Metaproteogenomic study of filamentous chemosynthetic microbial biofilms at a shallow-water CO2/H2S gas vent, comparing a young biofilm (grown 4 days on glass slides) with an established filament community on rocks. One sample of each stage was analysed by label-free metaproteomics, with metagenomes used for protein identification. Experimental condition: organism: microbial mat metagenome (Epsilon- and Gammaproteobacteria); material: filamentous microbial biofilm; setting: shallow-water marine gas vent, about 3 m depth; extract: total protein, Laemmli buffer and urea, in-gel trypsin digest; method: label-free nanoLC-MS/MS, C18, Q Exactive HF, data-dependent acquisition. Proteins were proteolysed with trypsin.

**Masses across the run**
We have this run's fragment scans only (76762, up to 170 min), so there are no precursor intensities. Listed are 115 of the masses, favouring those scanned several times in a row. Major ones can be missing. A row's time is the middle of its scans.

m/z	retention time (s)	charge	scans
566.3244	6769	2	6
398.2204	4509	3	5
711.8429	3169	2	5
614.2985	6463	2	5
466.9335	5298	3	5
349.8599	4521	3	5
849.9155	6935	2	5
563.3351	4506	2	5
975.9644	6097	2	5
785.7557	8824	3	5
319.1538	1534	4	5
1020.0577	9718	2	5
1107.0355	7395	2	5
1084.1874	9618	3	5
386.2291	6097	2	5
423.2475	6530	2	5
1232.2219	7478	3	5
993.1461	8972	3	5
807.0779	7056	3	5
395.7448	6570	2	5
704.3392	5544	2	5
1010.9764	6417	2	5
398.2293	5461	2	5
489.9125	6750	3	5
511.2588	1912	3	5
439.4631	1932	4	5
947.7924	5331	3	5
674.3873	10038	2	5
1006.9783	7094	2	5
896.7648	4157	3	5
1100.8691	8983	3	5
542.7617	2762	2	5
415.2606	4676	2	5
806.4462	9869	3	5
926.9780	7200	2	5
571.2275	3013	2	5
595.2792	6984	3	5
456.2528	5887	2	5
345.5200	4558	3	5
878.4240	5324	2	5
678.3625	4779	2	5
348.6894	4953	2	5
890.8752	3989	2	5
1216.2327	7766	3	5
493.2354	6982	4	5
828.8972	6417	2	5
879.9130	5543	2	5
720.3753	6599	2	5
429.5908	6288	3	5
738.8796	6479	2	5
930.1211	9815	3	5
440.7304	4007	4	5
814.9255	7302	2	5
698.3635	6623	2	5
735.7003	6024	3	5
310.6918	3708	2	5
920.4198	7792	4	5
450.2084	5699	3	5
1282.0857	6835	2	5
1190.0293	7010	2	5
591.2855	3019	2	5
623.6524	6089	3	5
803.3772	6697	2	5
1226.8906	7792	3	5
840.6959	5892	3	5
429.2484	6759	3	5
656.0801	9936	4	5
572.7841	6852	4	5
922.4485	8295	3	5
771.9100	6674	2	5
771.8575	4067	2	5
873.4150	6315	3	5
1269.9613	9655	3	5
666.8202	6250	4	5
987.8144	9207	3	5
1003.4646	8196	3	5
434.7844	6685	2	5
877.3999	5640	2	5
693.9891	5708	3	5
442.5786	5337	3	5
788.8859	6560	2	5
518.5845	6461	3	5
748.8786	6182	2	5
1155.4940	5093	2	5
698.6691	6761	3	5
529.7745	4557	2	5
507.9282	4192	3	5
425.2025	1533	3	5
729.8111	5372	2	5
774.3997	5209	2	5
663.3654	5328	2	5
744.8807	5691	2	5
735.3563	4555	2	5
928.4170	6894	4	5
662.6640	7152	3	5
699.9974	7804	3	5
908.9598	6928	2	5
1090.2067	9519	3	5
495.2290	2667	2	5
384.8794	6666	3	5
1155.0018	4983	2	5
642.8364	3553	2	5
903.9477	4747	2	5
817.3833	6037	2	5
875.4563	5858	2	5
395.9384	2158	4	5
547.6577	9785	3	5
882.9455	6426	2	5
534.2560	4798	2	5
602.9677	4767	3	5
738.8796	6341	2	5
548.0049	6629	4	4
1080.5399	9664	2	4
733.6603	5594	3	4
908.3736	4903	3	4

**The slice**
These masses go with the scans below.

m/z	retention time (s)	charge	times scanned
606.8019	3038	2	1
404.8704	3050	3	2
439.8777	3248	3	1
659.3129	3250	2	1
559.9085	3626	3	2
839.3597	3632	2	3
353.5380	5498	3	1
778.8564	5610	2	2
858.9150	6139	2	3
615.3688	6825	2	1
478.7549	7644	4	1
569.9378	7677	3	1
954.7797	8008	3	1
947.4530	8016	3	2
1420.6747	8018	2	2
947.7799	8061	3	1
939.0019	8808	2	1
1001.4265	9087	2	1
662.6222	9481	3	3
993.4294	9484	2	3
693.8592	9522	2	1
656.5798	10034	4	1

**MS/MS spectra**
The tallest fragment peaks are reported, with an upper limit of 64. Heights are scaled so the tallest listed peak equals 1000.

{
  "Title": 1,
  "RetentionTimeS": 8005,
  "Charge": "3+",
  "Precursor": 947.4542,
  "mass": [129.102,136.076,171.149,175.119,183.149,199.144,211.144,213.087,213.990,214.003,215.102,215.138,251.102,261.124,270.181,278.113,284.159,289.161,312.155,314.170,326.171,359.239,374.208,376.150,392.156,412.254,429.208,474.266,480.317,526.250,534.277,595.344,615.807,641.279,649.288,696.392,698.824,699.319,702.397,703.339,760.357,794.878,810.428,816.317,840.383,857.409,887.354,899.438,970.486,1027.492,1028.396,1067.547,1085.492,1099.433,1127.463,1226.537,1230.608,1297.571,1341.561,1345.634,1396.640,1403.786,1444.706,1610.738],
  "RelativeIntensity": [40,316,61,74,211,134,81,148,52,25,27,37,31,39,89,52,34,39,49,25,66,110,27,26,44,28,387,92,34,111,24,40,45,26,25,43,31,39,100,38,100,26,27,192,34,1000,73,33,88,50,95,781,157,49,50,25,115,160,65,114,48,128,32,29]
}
Identified fragments: [(857.409, "y8"), (1067.547, "y10"), (429.208, "y8^2+"), (136.076, "Y immonium"), (183.149, "internal PL-CO"), (1297.571, "b12"), (1085.492, "b10"), (213.087, "internal DP"), (199.144, "b2"), (1230.608, "y11"), (1345.634, "y12"), (526.250, "internal PDVVD"), (359.239, "y3"), (760.357, "y7"), (474.266, "y4"), (270.181, "b3"), (970.486, "y9"), (211.144, "internal PL"), (175.119, "y1"), (326.171, "internal PLD"), (171.149, "a2"), (312.155, "internal PDV"), (1396.640, "b13"), (615.807, "y11^2+"), (696.392, "b7"), (595.344, "b6"), (261.124, "internal YP"), (703.339, "y6"), (840.383, "y8-NH3"), (480.317, "b5"), (1444.706, "y13"), (1610.738, "b15"), (374.208, "internal YPI"), (810.428, "b8"), (215.102, "internal DV"), (376.150, "internal DYP"), (314.170, "internal DVV"), (534.277, "y10^2+")]
Peptide: VVAPLDTNC[+57.0215]DPDVVDYPIPGNDDAIR
Conf.: confident

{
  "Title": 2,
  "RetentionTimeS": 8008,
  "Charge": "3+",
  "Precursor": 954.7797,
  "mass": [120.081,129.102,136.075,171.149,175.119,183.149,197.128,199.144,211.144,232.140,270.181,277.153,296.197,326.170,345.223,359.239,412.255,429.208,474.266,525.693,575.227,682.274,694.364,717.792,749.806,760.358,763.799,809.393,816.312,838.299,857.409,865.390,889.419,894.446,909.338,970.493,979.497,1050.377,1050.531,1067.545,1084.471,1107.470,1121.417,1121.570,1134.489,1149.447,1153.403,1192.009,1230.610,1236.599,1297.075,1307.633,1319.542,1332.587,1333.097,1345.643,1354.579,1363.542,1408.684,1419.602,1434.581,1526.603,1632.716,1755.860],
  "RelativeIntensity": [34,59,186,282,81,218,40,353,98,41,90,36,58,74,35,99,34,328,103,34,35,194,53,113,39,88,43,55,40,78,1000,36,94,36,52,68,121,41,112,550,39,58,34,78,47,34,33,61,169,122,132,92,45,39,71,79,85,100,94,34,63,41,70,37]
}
Compared with scan 1, this peptide measures about 21.98 Da heavier. Recurring here: scan 1's y4, y7, y8, y8^2+, y9, y10, y11 and y12. Shifted by that mass: that scan's b10 to 1107.470, b12 to 1319.542, b15 to 1632.716.
Identified fragments: [(857.409, "y8"), (1067.545, "y10"), (199.144, "b2"), (429.208, "y8^2+"), (171.149, "a2"), (183.149, "internal PL-CO"), (136.075, "Y immonium"), (1230.610, "y11"), (1297.075, "y23^2+"), (474.266, "y4"), (359.239, "y3"), (211.144, "internal PL"), (270.181, "b3"), (760.358, "y7"), (175.119, "y1"), (1345.643, "y12"), (326.170, "internal PLD"), (1333.097, "y24^2+ 13C"), (1632.716, "b15"), (970.493, "y9"), (1192.009, "y21^2+"), (1107.470, "b10"), (1134.489, "y20^2+"), (1319.542, "b12"), (1332.587, "y24^2+"), (1755.860, "y16")]
Peptide: VVAPLDTNC[+57.0215]DPDVVDYPIPGNDDAIR with a sodium ion in place of a proton (+21.982 Da); the site is not settled
Conf.: fairly confident

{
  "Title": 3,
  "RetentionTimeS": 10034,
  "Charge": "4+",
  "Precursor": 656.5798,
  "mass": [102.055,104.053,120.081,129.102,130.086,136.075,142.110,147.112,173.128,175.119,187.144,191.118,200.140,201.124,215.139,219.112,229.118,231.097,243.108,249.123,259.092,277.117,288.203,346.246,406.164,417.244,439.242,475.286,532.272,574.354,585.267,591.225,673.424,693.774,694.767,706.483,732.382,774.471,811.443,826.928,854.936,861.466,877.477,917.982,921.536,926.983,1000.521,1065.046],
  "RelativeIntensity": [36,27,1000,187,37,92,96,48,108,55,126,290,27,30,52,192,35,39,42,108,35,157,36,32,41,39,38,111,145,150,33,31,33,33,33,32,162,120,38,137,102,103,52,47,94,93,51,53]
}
Identified fragments: none
Peptide: unassigned

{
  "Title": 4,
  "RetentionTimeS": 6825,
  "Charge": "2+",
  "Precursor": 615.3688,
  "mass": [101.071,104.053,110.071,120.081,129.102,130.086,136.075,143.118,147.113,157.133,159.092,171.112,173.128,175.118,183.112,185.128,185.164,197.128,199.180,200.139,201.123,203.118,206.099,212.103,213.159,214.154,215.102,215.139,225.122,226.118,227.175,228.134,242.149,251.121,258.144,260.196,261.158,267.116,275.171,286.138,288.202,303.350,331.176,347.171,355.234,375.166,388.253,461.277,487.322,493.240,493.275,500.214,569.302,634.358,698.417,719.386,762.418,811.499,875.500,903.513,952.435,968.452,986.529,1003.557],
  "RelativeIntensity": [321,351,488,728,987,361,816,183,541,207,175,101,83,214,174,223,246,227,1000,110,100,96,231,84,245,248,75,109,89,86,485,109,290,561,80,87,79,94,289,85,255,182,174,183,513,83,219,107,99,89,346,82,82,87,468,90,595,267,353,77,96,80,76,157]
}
Identified fragments: [(199.180, "a2"), (129.102, "y1-H2O"), (762.418, "y8"), (147.113, "y1"), (355.234, "b3"), (227.175, "b2"), (698.417, "y8-CH4SO"), (130.086, "y1-NH3"), (875.500, "y9"), (104.053, "M immonium"), (101.071, "Q immonium"), (242.149, "internal IGA"), (275.171, "y3"), (811.499, "y9-CH4SO"), (388.253, "y4"), (1003.557, "y10"), (200.139, "y2-H2O"), (201.123, "y2-NH3"), (487.322, "y5"), (634.358, "y6"), (375.166, "internal GAM[+15.9949]V"), (258.144, "y3-NH3"), (986.529, "y10-NH3")]
Peptide: IIQIGAM[+15.9949]VIGAK
Conf.: confident

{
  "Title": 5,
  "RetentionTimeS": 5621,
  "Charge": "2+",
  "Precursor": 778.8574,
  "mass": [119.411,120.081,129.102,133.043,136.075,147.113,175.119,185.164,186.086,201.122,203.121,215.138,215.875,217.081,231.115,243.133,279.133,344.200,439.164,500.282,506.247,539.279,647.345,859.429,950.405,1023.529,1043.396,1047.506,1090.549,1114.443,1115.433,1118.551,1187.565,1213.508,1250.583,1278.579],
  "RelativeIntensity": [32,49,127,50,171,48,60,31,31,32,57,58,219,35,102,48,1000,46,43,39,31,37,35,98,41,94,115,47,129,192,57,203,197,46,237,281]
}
Identified fragments: [(279.133, "y2"), (1278.579, "b11"), (1250.583, "a11"), (1118.551, "b10"), (136.075, "Y immonium"), (1090.549, "a10"), (859.429, "b7"), (215.138, "a2"), (133.043, "C(cam) immonium"), (120.081, "F immonium"), (243.133, "b2"), (1047.506, "b9"), (439.164, "y3"), (500.282, "b4"), (647.345, "b5")]
Peptide: IETRFPDSTAC[+57.0215]PY
Conf.: confident

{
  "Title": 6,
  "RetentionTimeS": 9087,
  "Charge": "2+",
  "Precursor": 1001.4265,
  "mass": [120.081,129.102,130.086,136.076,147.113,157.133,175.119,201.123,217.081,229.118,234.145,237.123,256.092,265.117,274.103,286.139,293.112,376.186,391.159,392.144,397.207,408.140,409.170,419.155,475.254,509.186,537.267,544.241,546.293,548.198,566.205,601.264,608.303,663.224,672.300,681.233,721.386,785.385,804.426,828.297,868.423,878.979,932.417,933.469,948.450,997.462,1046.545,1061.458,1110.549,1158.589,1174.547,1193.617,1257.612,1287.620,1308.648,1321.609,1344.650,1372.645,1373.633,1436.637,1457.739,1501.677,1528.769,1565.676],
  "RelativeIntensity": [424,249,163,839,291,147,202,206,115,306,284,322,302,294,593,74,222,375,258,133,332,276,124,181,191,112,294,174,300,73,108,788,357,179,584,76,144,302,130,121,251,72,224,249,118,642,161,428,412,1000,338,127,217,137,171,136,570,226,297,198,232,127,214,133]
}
Identified fragments: [(136.076, "Y immonium"), (997.462, "y9-CH4SO"), (274.103, "b3"), (672.300, "y6"), (1061.458, "y9"), (120.081, "F immonium"), (1110.549, "y10-CH4SO"), (376.186, "internal DFI"), (1174.547, "y10"), (397.207, "y3"), (256.092, "b3-H2O"), (785.385, "y7"), (147.113, "y1"), (234.145, "y2"), (408.140, "internal YED"), (868.423, "y8-CH4SO"), (129.102, "y1-H2O"), (1372.645, "y12-CH4SO"), (932.417, "y8"), (1257.612, "y11-CH4SO"), (1436.637, "y12"), (419.155, "b4-H2O"), (663.224, "b6-H2O"), (130.086, "y1-NH3"), (1321.609, "y11"), (392.144, "internal EDF"), (1565.676, "y13"), (1501.677, "y13-CH4SO"), (828.297, "b7"), (509.186, "internal DTYE"), (566.205, "b5"), (681.233, "b6"), (548.198, "b5-H2O")]
Peptide: GDTYEDFIEM[+15.9949]ISGMYSK
Conf.: fairly confident

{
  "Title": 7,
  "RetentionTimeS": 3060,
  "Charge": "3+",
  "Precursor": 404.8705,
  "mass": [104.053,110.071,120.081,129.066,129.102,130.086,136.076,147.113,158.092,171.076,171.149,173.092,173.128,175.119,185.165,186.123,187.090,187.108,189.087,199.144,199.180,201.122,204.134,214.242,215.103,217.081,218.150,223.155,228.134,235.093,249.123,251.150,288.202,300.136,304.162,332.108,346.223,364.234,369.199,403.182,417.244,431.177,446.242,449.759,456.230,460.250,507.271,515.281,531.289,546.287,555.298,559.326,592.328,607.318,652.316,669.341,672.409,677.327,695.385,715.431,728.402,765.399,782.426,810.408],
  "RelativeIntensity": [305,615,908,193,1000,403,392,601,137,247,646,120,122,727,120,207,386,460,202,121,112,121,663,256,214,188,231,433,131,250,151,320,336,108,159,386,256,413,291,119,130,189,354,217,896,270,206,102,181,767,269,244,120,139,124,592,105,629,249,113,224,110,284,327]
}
Identified fragments: [(456.230, "y4"), (175.119, "y1"), (110.071, "H immonium"), (669.341, "y6"), (332.108, "b3"), (369.199, "y3"), (782.426, "y7"), (555.298, "y5"), (189.087, "a2"), (431.177, "b4"), (217.081, "b2"), (158.092, "y1-NH3"), (652.316, "y6-NH3"), (403.182, "a4"), (765.399, "y7-NH3")]
Peptide: TDDVINVSGHR
Conf.: confident

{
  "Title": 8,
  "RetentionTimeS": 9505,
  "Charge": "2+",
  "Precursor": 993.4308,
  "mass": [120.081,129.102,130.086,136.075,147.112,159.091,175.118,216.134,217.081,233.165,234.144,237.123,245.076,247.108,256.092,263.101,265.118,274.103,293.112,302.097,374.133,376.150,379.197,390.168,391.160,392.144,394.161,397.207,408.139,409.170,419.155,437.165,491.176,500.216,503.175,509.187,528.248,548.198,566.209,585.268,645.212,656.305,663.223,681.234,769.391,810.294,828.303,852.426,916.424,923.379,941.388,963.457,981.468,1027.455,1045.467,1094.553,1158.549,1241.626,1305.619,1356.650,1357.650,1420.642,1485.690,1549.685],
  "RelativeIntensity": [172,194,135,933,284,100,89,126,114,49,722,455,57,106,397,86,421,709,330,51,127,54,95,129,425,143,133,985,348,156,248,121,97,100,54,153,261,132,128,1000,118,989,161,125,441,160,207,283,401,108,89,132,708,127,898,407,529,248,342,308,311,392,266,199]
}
Compared with scan 6, the neutral mass is about 15.99 Da lighter. Recurring here: scan 6's b3, b5, b6, b7, y1, y2 and y3. Shifted by that mass: that scan's y8 to 916.424, y9 to 1045.467, y10 to 1158.549, y11 to 1305.619, y12 to 1420.642.
Identified fragments: [(585.268, "y5"), (397.207, "y3"), (136.075, "Y immonium"), (1045.467, "y9"), (234.144, "y2"), (274.103, "b3"), (1158.549, "y10"), (237.123, "internal TY-CO"), (265.118, "internal TY"), (916.424, "y8"), (256.092, "b3-H2O"), (1420.642, "y12"), (408.139, "internal YED"), (1305.619, "y11"), (293.112, "internal YE"), (147.112, "y1"), (528.248, "y4"), (419.155, "b4-H2O"), (828.303, "b7"), (1549.685, "y13"), (129.102, "y1-H2O"), (120.081, "F immonium"), (663.223, "b6-H2O"), (810.294, "b7-H2O"), (409.170, "a4"), (509.187, "internal DTYE"), (392.144, "internal EDF"), (130.086, "y1-NH3"), (394.161, "internal TYE"), (548.198, "b5-H2O"), (566.209, "b5"), (374.133, "internal EDF-H2O"), (1027.455, "y9-H2O"), (216.134, "y2-H2O"), (681.234, "b6"), (437.165, "b4"), (217.081, "internal DT"), (923.379, "b8-H2O"), (247.108, "internal TY-H2O"), (379.197, "y3-H2O"), (941.388, "b8"), (263.101, "internal DF"), (245.076, "internal ED"), (376.150, "internal TYE-H2O")]
Peptide: GDTYEDFIEMISGMYSK
Conf.: confident

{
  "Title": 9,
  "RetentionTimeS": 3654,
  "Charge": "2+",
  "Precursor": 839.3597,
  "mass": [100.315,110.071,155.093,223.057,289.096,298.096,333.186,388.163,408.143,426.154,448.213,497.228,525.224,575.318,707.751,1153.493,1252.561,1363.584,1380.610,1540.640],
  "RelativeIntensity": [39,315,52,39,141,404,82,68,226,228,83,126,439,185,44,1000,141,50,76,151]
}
Identified fragments: [(1153.493, "y10"), (525.224, "b4"), (298.096, "b2"), (110.071, "H immonium"), (426.154, "b3"), (408.143, "b3-H2O"), (1540.640, "y13"), (1252.561, "y11"), (289.096, "internal C[+57.0215]Q"), (497.228, "a4"), (448.213, "y4"), (333.186, "y3"), (1380.610, "y12"), (388.163, "internal C[+57.0215]QV"), (1363.584, "y12-NH3")]
Peptide: HC[+57.0215]QVPC[+57.0215]GIYDDSAR
Conf.: fairly confident

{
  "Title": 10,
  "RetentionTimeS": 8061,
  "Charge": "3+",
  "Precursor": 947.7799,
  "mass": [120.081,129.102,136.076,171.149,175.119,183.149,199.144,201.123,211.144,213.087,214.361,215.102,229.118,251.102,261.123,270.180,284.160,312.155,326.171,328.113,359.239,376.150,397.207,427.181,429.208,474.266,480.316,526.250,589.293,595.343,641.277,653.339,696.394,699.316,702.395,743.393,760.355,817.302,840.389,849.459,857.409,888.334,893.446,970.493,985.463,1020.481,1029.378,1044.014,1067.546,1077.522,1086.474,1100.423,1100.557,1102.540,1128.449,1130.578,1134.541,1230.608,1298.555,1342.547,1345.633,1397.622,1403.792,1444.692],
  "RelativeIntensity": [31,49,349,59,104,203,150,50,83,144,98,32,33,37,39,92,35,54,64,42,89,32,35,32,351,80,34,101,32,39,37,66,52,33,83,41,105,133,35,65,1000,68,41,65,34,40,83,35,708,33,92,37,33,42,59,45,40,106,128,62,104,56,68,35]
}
Against scan 1, this peptide measures about 0.98 Da heavier. The peaks in common include that scan's y7, y8, y8^2+, y9, y10, y11, y12 and y13. Shifted by that mass: that scan's b10 to 1086.474, b12 to 1298.555, b13 to 1397.622.
Identified fragments: [(857.409, "y8"), (1067.546, "y10"), (429.208, "y8^2+"), (136.076, "Y immonium"), (183.149, "internal PL-CO"), (199.144, "b2"), (213.087, "internal DP"), (1298.555, "b12"), (1230.608, "y11"), (760.355, "y7"), (175.119, "y1"), (1345.633, "y12"), (526.250, "internal PDVVD"), (1086.474, "b10"), (270.180, "b3"), (359.239, "y3"), (211.144, "internal PL"), (474.266, "y4"), (970.493, "y9"), (326.171, "internal PLD"), (171.149, "a2"), (1397.622, "b13"), (312.155, "internal PDV"), (696.394, "b7"), (201.123, "internal LD-CO"), (328.113, "internal DPD"), (595.343, "b6"), (261.123, "internal YP"), (1444.692, "y13"), (397.207, "internal APLD"), (840.389, "y8-NH3"), (480.316, "b5"), (229.118, "internal LD"), (376.150, "internal DYP"), (215.102, "internal DV"), (589.293, "y5"), (427.181, "internal DPDV")]
Peptide: VVAPLDTN[+0.9840]C[+57.0215]DPDVVDYPIPGNDDAIR
Conf.: fairly confident

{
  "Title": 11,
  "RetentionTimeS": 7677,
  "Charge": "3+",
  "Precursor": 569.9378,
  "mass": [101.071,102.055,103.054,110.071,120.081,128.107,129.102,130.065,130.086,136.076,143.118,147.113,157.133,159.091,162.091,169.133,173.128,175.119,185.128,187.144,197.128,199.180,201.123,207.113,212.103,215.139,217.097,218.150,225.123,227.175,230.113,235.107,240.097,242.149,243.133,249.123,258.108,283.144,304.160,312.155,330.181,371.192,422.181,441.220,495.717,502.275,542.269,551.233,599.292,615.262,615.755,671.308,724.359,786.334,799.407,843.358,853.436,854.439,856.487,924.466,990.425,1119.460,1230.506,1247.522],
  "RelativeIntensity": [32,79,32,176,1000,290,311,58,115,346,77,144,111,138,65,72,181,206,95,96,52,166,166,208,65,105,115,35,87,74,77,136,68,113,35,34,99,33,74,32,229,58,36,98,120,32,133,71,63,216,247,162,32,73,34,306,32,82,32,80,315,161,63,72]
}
Identified fragments: [(120.081, "F immonium"), (990.425, "y8"), (129.102, "y1-H2O"), (843.358, "y7"), (615.755, "y10-NH3^2+"), (330.181, "b3-H2O"), (615.262, "y10-H2O^2+"), (207.113, "a2"), (173.128, "internal SL-CO"), (110.071, "H immonium"), (201.123, "internal SL"), (199.180, "internal LL-CO"), (1119.460, "y9"), (147.113, "y1"), (235.107, "b2"), (495.717, "y8^2+"), (217.097, "b2-H2O"), (130.086, "y1-NH3"), (242.149, "internal LQ"), (258.108, "internal QE"), (102.055, "E immonium"), (230.113, "internal QE-CO"), (227.175, "internal LL"), (786.334, "y6"), (1247.522, "y10"), (551.233, "y9-H2O^2+"), (240.097, "internal QE-H2O"), (1230.506, "y10-NH3"), (371.192, "internal LQE"), (422.181, "y7^2+"), (101.071, "Q immonium")]
Peptide: FSLLQEFGNENH[+15.9949]EK
Conf.: leaning

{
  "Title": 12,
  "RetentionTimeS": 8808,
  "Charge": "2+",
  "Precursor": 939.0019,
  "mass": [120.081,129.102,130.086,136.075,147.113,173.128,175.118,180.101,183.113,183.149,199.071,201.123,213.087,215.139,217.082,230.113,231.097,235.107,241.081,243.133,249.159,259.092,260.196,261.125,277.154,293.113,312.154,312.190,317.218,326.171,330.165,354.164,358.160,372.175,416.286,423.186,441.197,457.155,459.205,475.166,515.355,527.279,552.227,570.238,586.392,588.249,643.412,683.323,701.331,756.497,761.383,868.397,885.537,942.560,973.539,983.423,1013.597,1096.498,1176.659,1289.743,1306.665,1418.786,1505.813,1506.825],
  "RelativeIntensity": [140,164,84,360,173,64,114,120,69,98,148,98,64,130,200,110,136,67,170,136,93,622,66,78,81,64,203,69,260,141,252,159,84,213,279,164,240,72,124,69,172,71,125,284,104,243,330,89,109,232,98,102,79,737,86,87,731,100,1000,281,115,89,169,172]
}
Identified fragments: [(1176.659, "y12"), (942.560, "y10"), (1013.597, "y11"), (259.092, "b2"), (136.075, "Y immonium"), (643.412, "y7"), (570.238, "b5-H2O"), (1289.743, "y13"), (416.286, "y4"), (317.218, "y3"), (330.165, "internal EIS"), (588.249, "b5"), (441.197, "b4-H2O"), (756.497, "y8"), (372.175, "b3"), (312.154, "internal EIS-H2O"), (217.082, "internal SE"), (147.113, "y1"), (515.355, "y5"), (1506.825, "y15 13C"), (241.081, "b2-H2O"), (1505.813, "y15"), (129.102, "y1-H2O"), (354.164, "b3-H2O"), (199.071, "internal SE-H2O"), (243.133, "internal EI"), (231.097, "a2"), (215.139, "internal EI-CO"), (459.205, "b4"), (701.331, "b6"), (586.392, "y6"), (201.123, "internal IS"), (249.159, "internal IY-CO"), (1418.786, "y14"), (683.323, "b6-H2O"), (130.086, "y1-NH3"), (277.154, "internal IY"), (885.537, "y9"), (183.113, "internal IS-H2O"), (235.107, "internal YA"), (260.196, "y2"), (173.128, "internal IS-CO")]
Peptide: EEISEIYAGEIGAVVGLK
Conf.: confident

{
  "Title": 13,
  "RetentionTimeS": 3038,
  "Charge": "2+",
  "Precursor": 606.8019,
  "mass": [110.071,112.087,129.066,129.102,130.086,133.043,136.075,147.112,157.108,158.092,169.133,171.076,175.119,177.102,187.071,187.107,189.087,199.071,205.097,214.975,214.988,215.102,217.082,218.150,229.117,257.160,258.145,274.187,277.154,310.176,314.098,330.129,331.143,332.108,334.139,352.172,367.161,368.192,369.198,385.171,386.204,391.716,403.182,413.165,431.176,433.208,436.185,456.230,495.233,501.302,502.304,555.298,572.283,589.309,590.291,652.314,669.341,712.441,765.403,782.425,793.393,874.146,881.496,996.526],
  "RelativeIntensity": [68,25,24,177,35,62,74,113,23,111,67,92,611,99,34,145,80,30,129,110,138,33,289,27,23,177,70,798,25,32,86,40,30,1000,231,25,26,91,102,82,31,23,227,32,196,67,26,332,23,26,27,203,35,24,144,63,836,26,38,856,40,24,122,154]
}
The same neutral mass as scan 7, in a different charge state and at about the same time. Shared peaks include that scan's b3, b4, y1, y3, y4, y5, y6 and y7.
Identified fragments: [(332.108, "b3"), (782.425, "y7"), (669.341, "y6"), (175.119, "y1"), (456.230, "y4"), (217.082, "b2"), (403.182, "a4"), (555.298, "y5"), (431.176, "b4"), (996.526, "y9"), (187.107, "internal VS"), (881.496, "y8"), (158.092, "y1-NH3"), (369.198, "y3"), (314.098, "b3-H2O"), (189.087, "a2"), (110.071, "H immonium"), (652.314, "y6-NH3"), (330.129, "internal DDV"), (765.403, "y7-NH3"), (215.102, "internal DV"), (413.165, "b4-H2O"), (199.071, "b2-H2O"), (112.087, "R-NH3 immonium"), (352.172, "y3-NH3"), (157.108, "y1-H2O"), (391.716, "y7^2+")]
Peptide: TDDVINVSGHR
Conf.: confident

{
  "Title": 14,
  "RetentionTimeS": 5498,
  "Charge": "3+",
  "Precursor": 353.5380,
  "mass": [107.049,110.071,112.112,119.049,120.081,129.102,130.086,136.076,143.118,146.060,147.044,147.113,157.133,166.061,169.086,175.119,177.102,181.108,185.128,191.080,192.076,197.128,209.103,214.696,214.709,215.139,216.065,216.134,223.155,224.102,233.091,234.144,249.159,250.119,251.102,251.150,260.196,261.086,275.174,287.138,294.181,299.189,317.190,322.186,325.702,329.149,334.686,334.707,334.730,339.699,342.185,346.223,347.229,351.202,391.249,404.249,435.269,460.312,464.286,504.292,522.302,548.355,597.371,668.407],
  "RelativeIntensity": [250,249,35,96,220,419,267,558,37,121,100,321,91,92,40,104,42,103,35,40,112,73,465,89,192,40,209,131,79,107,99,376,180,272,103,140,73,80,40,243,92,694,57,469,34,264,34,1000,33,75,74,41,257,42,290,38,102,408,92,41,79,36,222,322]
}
Identified fragments: [(334.707, "y6^2+"), (299.189, "y5^2+"), (136.076, "Y immonium"), (322.186, "internal IAH"), (209.103, "internal AH"), (129.102, "y1-H2O"), (460.312, "y4"), (234.144, "y2"), (668.407, "y6"), (147.113, "y1"), (391.249, "y7^2+"), (250.119, "a2"), (130.086, "y1-NH3"), (347.229, "y3"), (110.071, "H immonium"), (597.371, "y5"), (251.150, "internal HL"), (216.134, "y2-H2O"), (181.108, "internal AH-CO"), (435.269, "internal IAHL"), (157.133, "internal IA-CO"), (261.086, "b2-NH3"), (223.155, "internal HL-CO"), (185.128, "internal IA"), (325.702, "y6-H2O^2+")]
Peptide: NYIAHLLSK
Conf.: confident

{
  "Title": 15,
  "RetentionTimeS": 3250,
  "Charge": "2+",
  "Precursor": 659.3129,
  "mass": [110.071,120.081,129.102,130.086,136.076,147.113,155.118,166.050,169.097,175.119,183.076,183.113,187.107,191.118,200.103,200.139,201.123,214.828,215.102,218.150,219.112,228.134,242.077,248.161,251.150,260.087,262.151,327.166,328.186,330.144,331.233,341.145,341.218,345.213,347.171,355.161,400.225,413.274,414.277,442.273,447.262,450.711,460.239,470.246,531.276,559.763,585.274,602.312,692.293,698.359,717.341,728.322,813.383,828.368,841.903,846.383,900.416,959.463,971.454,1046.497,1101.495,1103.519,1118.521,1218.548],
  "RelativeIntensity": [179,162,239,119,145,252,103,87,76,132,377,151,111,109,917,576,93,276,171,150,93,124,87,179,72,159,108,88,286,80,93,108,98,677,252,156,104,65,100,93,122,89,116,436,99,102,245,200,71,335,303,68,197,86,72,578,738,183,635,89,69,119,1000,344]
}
Identified fragments: [(1118.521, "y10"), (200.103, "b2"), (900.416, "y8"), (971.454, "y9"), (470.246, "y4"), (183.076, "b2-NH3"), (698.359, "y6"), (347.171, "b3"), (585.274, "y5"), (813.383, "y7"), (110.071, "H immonium"), (120.081, "F immonium"), (175.119, "y1"), (191.118, "internal FA-CO"), (262.151, "y2"), (559.763, "y10^2+"), (219.112, "internal FA"), (450.711, "y8^2+"), (330.144, "b3-NH3"), (1101.495, "y10-NH3")]
Peptide: AQFASDLDAHSR
Conf.: confident

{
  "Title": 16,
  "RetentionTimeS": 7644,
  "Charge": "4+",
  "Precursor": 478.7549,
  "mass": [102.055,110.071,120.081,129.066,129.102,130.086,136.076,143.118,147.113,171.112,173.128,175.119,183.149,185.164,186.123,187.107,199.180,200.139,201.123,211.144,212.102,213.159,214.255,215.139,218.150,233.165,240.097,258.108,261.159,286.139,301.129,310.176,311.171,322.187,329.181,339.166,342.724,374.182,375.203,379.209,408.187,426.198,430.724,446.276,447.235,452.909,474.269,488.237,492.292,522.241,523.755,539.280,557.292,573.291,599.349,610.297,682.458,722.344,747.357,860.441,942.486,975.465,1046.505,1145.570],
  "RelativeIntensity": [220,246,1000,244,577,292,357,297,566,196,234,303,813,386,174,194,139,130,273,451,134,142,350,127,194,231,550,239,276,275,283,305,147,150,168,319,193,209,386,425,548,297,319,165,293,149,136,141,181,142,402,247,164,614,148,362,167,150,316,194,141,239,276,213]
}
Identified fragments: [(183.149, "internal LP-CO"), (573.291, "y9^2+"), (129.102, "y1-H2O"), (147.113, "y1"), (240.097, "b2-H2O"), (211.144, "internal LP"), (523.755, "y8^2+"), (185.164, "internal IV-CO"), (610.297, "y4"), (136.076, "Y immonium"), (430.724, "y6^2+"), (339.166, "b3-H2O"), (747.357, "y5"), (310.176, "y2"), (426.198, "b4-H2O"), (143.118, "internal VA-CO"), (447.235, "y3"), (130.086, "y1-NH3"), (301.129, "internal HY"), (1046.505, "y8"), (286.139, "internal VAD"), (201.123, "internal SL"), (539.280, "b5-H2O"), (110.071, "H immonium"), (975.465, "y7"), (258.108, "b2"), (173.128, "internal SL-CO"), (102.055, "a1"), (1145.570, "y9"), (374.182, "y5^2+"), (171.112, "internal VA"), (187.107, "internal VS"), (860.441, "y6"), (329.181, "a3"), (557.292, "b5"), (213.159, "internal IV"), (488.237, "y7^2+")]
Peptide: EQVSLPIVADIHYHYK
Conf.: confident

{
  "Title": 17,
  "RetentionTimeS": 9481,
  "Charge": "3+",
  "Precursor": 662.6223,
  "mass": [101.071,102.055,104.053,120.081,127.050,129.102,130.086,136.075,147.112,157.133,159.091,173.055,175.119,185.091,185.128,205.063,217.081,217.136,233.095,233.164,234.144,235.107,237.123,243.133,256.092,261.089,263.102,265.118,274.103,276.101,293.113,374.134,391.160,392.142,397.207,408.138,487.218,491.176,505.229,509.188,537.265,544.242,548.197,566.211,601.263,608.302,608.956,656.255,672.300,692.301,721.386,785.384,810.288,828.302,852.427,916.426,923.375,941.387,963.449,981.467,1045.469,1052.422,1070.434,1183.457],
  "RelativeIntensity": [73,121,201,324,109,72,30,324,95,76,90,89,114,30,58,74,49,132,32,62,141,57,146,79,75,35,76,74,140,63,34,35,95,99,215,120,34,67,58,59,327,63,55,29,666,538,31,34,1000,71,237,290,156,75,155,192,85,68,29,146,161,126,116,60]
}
Same neutral mass as scan 8, at another charge and at about the same time. Shared peaks include that scan's b5, b7, b8, y1, y2, y3, y8 and y9.
Identified fragments: [(672.300, "y6"), (136.075, "Y immonium"), (120.081, "F immonium"), (785.384, "y7"), (397.207, "y3"), (104.053, "M immonium"), (916.426, "y8"), (1045.469, "y9"), (810.288, "b7-H2O"), (237.123, "internal TY-CO"), (234.144, "y2"), (274.103, "b3"), (1052.422, "b9-H2O"), (102.055, "E immonium"), (408.138, "internal YED"), (1070.434, "b9"), (392.142, "internal EDF"), (147.112, "y1"), (173.055, "b2"), (923.375, "b8-H2O"), (243.133, "internal IE"), (263.102, "internal DF"), (828.302, "b7"), (256.092, "b3-H2O"), (265.118, "internal TY"), (129.102, "y1-H2O"), (941.387, "b8"), (276.101, "internal SGM"), (1183.457, "b10-H2O"), (509.188, "internal DTYE"), (505.229, "internal EDFI"), (235.107, "internal DF-CO"), (548.197, "b5-H2O"), (217.081, "internal DT"), (261.089, "internal EM"), (374.134, "internal EDF-H2O"), (293.113, "internal YE"), (233.095, "internal EM-CO"), (130.086, "y1-NH3"), (566.211, "b5")]
Peptide: GDTYEDFIEMISGMYSK
Conf.: confident

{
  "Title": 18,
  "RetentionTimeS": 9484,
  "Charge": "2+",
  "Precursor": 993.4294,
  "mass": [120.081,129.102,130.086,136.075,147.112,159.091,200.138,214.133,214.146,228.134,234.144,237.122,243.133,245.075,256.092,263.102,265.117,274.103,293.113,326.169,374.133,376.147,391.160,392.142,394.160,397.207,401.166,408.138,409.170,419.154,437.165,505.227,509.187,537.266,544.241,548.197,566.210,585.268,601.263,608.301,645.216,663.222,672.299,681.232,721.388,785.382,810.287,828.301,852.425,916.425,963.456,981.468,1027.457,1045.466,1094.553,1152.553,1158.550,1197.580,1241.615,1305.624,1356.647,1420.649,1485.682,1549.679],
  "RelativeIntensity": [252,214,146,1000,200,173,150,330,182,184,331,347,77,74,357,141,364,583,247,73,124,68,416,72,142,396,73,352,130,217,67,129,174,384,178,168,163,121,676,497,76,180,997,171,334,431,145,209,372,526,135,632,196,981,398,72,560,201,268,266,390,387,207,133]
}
The same neutral mass as scan 17, at another charge and at about the same time. The peaks in common include that scan's b7, y1, y2, y3, y6, y7, y8 and y9.
Identified fragments: [(136.075, "Y immonium"), (672.299, "y6"), (1045.466, "y9"), (274.103, "b3"), (1158.550, "y10"), (916.425, "y8"), (785.382, "y7"), (397.207, "y3"), (1420.649, "y12"), (265.117, "internal TY"), (256.092, "b3-H2O"), (408.138, "internal YED"), (237.122, "internal TY-CO"), (234.144, "y2"), (1305.624, "y11"), (120.081, "F immonium"), (293.113, "internal YE"), (419.154, "b4-H2O"), (129.102, "y1-H2O"), (828.301, "b7"), (147.112, "y1"), (1027.457, "y9-H2O"), (663.222, "b6-H2O"), (509.187, "internal DTYE"), (681.232, "b6"), (548.197, "b5-H2O"), (566.210, "b5"), (130.086, "y1-NH3"), (810.287, "b7-H2O"), (394.160, "internal TYE"), (263.102, "internal DF"), (1549.679, "y13"), (409.170, "a4"), (505.227, "internal EDFI"), (374.133, "internal EDF-H2O"), (585.268, "y5"), (243.133, "internal IE"), (245.075, "internal ED"), (392.142, "internal EDF"), (376.147, "internal TYE-H2O"), (437.165, "b4")]
Peptide: GDTYEDFIEMISGMYSK
Conf.: confident

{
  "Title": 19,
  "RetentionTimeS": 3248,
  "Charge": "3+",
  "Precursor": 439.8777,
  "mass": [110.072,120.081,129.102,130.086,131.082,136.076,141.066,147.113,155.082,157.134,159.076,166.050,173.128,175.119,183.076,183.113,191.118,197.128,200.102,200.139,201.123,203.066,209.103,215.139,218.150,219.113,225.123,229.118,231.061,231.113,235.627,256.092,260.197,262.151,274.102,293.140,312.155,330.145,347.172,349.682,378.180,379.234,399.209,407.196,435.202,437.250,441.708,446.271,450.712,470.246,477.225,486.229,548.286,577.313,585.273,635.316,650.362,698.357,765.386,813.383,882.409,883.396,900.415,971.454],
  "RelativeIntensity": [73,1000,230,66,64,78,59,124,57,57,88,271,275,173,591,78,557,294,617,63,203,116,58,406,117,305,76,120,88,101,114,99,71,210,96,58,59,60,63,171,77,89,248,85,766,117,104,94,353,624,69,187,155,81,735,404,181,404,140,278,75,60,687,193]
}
Same neutral mass as scan 15, at another charge and at about the same time. The peaks in common include that scan's y2, y4, y5, y6, y7, y8, y8^2+ and y9.
Identified fragments: [(120.081, "F immonium"), (585.273, "y5"), (900.415, "y8"), (470.246, "y4"), (200.102, "b2"), (183.076, "b2-NH3"), (191.118, "internal FA-CO"), (698.357, "y6"), (450.712, "y8^2+"), (219.113, "internal FA"), (813.383, "y7"), (399.209, "y3"), (262.151, "y2"), (201.123, "internal DL-CO"), (971.454, "y9"), (486.229, "y9^2+"), (175.119, "y1"), (349.682, "y6^2+"), (229.118, "internal DL"), (203.066, "internal SD"), (235.627, "y4^2+"), (441.708, "y8-H2O^2+"), (256.092, "internal ASD-H2O"), (274.102, "internal ASD"), (159.076, "internal AS"), (407.196, "y7^2+"), (882.409, "y8-H2O"), (110.072, "H immonium"), (477.225, "y9-H2O^2+"), (131.082, "internal AS-CO"), (347.172, "b3"), (883.396, "y8-NH3"), (330.145, "b3-NH3"), (141.066, "internal AS-H2O"), (209.103, "internal AH"), (293.140, "y5^2+")]
Peptide: AQFASDLDAHSR
Conf.: confident

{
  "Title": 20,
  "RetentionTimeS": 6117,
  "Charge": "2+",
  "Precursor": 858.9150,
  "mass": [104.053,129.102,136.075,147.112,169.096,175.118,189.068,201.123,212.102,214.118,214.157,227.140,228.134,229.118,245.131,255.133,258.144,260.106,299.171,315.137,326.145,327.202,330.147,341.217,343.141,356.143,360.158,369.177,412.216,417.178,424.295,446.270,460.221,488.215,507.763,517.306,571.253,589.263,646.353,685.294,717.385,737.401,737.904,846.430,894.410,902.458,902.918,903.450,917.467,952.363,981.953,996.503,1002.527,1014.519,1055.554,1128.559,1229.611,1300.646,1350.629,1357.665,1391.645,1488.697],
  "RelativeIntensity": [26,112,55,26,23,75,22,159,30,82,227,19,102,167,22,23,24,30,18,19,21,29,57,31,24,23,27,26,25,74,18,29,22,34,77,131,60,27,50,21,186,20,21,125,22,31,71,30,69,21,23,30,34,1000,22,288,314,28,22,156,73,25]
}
Identified fragments: [(1014.519, "y10"), (1229.611, "y12"), (1128.559, "y11"), (717.385, "y7"), (229.118, "b2"), (201.123, "a2"), (1357.665, "y14"), (517.306, "y5"), (846.430, "y8"), (507.763, "y10^2+"), (175.118, "y1"), (417.178, "b4"), (917.467, "y9"), (571.253, "b6-H2O"), (646.353, "y6"), (488.215, "b5"), (260.106, "internal MGA"), (212.102, "internal NP"), (996.503, "y10-H2O"), (446.270, "y4"), (1300.646, "y13"), (589.263, "b6"), (360.158, "b3"), (104.053, "M immonium"), (369.177, "internal PAEA"), (1488.697, "y15"), (169.096, "internal PA"), (189.068, "internal MG"), (245.131, "internal LM"), (460.221, "a5"), (685.294, "b7-H2O")]
Peptide: DLMGATNPAEAEAGTIR
Conf.: confident

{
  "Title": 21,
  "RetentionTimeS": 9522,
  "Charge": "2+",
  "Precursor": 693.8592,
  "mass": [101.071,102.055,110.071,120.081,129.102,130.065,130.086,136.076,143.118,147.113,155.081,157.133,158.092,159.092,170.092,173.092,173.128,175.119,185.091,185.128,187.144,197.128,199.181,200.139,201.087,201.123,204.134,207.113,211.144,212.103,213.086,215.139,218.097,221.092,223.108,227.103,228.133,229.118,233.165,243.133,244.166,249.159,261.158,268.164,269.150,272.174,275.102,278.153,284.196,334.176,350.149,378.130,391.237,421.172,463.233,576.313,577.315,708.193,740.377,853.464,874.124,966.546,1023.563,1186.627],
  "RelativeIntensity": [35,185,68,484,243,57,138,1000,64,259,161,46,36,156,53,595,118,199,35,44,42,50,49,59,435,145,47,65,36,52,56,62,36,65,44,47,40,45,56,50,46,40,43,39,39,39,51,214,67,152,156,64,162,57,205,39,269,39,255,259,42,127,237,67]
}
Identified fragments: [(136.076, "Y immonium"), (173.092, "a2"), (201.087, "b2"), (577.315, "y4"), (147.113, "y1"), (853.464, "y6"), (740.377, "y5"), (129.102, "y1-H2O"), (1023.563, "y8"), (278.153, "y2"), (463.233, "internal LYW"), (102.055, "E immonium"), (391.237, "y3"), (159.092, "W immonium"), (350.149, "internal YW"), (334.176, "internal YGL"), (130.086, "y1-NH3"), (966.546, "y7"), (1186.627, "y9"), (284.196, "internal GLL"), (221.092, "internal YG"), (421.172, "b4"), (576.313, "internal LLYW")]
Peptide: AEYGLLYWLMK
Conf.: confident

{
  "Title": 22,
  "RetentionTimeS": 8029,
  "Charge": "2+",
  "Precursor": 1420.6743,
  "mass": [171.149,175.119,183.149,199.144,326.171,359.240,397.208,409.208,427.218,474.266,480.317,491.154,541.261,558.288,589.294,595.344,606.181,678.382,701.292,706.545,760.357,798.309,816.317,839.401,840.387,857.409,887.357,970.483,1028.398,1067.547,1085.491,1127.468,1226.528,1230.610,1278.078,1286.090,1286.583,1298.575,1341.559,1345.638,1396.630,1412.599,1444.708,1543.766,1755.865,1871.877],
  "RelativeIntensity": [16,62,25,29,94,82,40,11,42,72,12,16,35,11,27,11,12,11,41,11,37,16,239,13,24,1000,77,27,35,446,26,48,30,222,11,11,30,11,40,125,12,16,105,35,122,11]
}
Same neutral mass as scan 1, in a different charge state and at about the same time. Shared peaks include that scan's y3, y4, y7, y8, y10, y11, y12 and y13.
Identified fragments: [(857.409, "y8"), (1067.547, "y10"), (1230.610, "y11"), (1345.638, "y12"), (1755.865, "y16"), (1444.708, "y13"), (326.171, "internal PLD"), (359.240, "y3"), (474.266, "y4"), (175.119, "y1"), (427.218, "internal PLDT"), (701.292, "internal PLDTNC[+57.0215]"), (397.208, "internal APLD"), (760.357, "y7"), (541.261, "internal PLDTN"), (1543.766, "y14"), (1286.583, "y23^2+ 13C"), (199.144, "b2"), (589.294, "y5"), (1085.491, "b10"), (840.387, "y8-NH3"), (491.154, "internal DTNC[+57.0215]"), (171.149, "a2"), (839.401, "y8-H2O"), (480.317, "b5"), (1396.630, "b13"), (678.382, "b7-H2O"), (595.344, "b6"), (1286.090, "y23^2+")]
Peptide: VVAPLDTNC[+57.0215]DPDVVDYPIPGNDDAIR
Conf.: confident

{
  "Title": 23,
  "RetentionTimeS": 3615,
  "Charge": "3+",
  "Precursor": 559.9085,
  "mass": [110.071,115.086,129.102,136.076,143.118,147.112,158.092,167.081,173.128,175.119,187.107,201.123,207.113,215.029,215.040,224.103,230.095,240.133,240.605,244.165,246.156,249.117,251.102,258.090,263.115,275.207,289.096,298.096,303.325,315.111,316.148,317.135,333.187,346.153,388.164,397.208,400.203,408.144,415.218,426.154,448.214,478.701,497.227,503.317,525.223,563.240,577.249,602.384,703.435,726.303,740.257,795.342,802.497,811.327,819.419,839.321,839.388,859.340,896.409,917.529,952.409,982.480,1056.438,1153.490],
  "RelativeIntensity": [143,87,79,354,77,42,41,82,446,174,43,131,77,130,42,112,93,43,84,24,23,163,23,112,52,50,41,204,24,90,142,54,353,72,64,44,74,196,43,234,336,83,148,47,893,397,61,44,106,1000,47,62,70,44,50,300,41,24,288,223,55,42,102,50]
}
The same neutral mass as scan 9, in a different charge state. Shared peaks include scan 9's b2, b3, b4, y3, y4 and y10.
Identified fragments: [(726.303, "y6"), (525.223, "b4"), (563.240, "y5"), (136.076, "Y immonium"), (333.187, "y3"), (448.214, "y4"), (839.321, "b7"), (896.409, "y8"), (426.154, "b3"), (298.096, "b2"), (408.144, "b3-H2O"), (175.119, "y1"), (497.227, "a4"), (110.071, "H immonium"), (258.090, "internal PC[+57.0215]"), (1056.438, "y9"), (230.095, "internal PC[+57.0215]-CO"), (315.111, "internal PC[+57.0215]G"), (388.164, "internal C[+57.0215]QV"), (577.249, "y10^2+"), (952.409, "b8"), (263.115, "b4^2+"), (1153.490, "y10"), (811.327, "a7"), (289.096, "internal C[+57.0215]Q"), (839.388, "y7"), (158.092, "y1-NH3"), (246.156, "y2")]
Peptide: HC[+57.0215]QVPC[+57.0215]GIYDDSAR
Conf.: confident

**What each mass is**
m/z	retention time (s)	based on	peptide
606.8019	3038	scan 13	TDDVINVSGHR
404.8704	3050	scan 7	TDDVINVSGHR
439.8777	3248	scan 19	AQFASDLDAHSR
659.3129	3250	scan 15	AQFASDLDAHSR
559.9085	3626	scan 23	HC[+57.0215]QVPC[+57.0215]GIYDDSAR
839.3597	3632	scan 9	HC[+57.0215]QVPC[+57.0215]GIYDDSAR
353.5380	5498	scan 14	NYIAHLLSK
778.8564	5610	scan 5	IETRFPDSTAC[+57.0215]PY
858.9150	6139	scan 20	DLMGATNPAEAEAGTIR
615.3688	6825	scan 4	IIQIGAM[+15.9949]VIGAK
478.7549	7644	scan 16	EQVSLPIVADIHYHYK
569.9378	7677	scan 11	FSLLQEFGNENH[+15.9949]EK (uncertain)
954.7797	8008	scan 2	VVAPLDTNC[+57.0215]DPDVVDYPIPGNDDAIR plus a sodium ion in place of a proton (+21.982 Da), site not determined
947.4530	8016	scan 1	VVAPLDTNC[+57.0215]DPDVVDYPIPGNDDAIR
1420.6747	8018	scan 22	VVAPLDTNC[+57.0215]DPDVVDYPIPGNDDAIR
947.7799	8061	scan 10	VVAPLDTN[+0.9840]C[+57.0215]DPDVVDYPIPGNDDAIR
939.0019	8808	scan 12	EEISEIYAGEIGAVVGLK
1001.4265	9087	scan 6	GDTYEDFIEM[+15.9949]ISGMYSK
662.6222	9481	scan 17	GDTYEDFIEMISGMYSK
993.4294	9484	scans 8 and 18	GDTYEDFIEMISGMYSK
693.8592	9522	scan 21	AEYGLLYWLMK
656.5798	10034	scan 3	unknown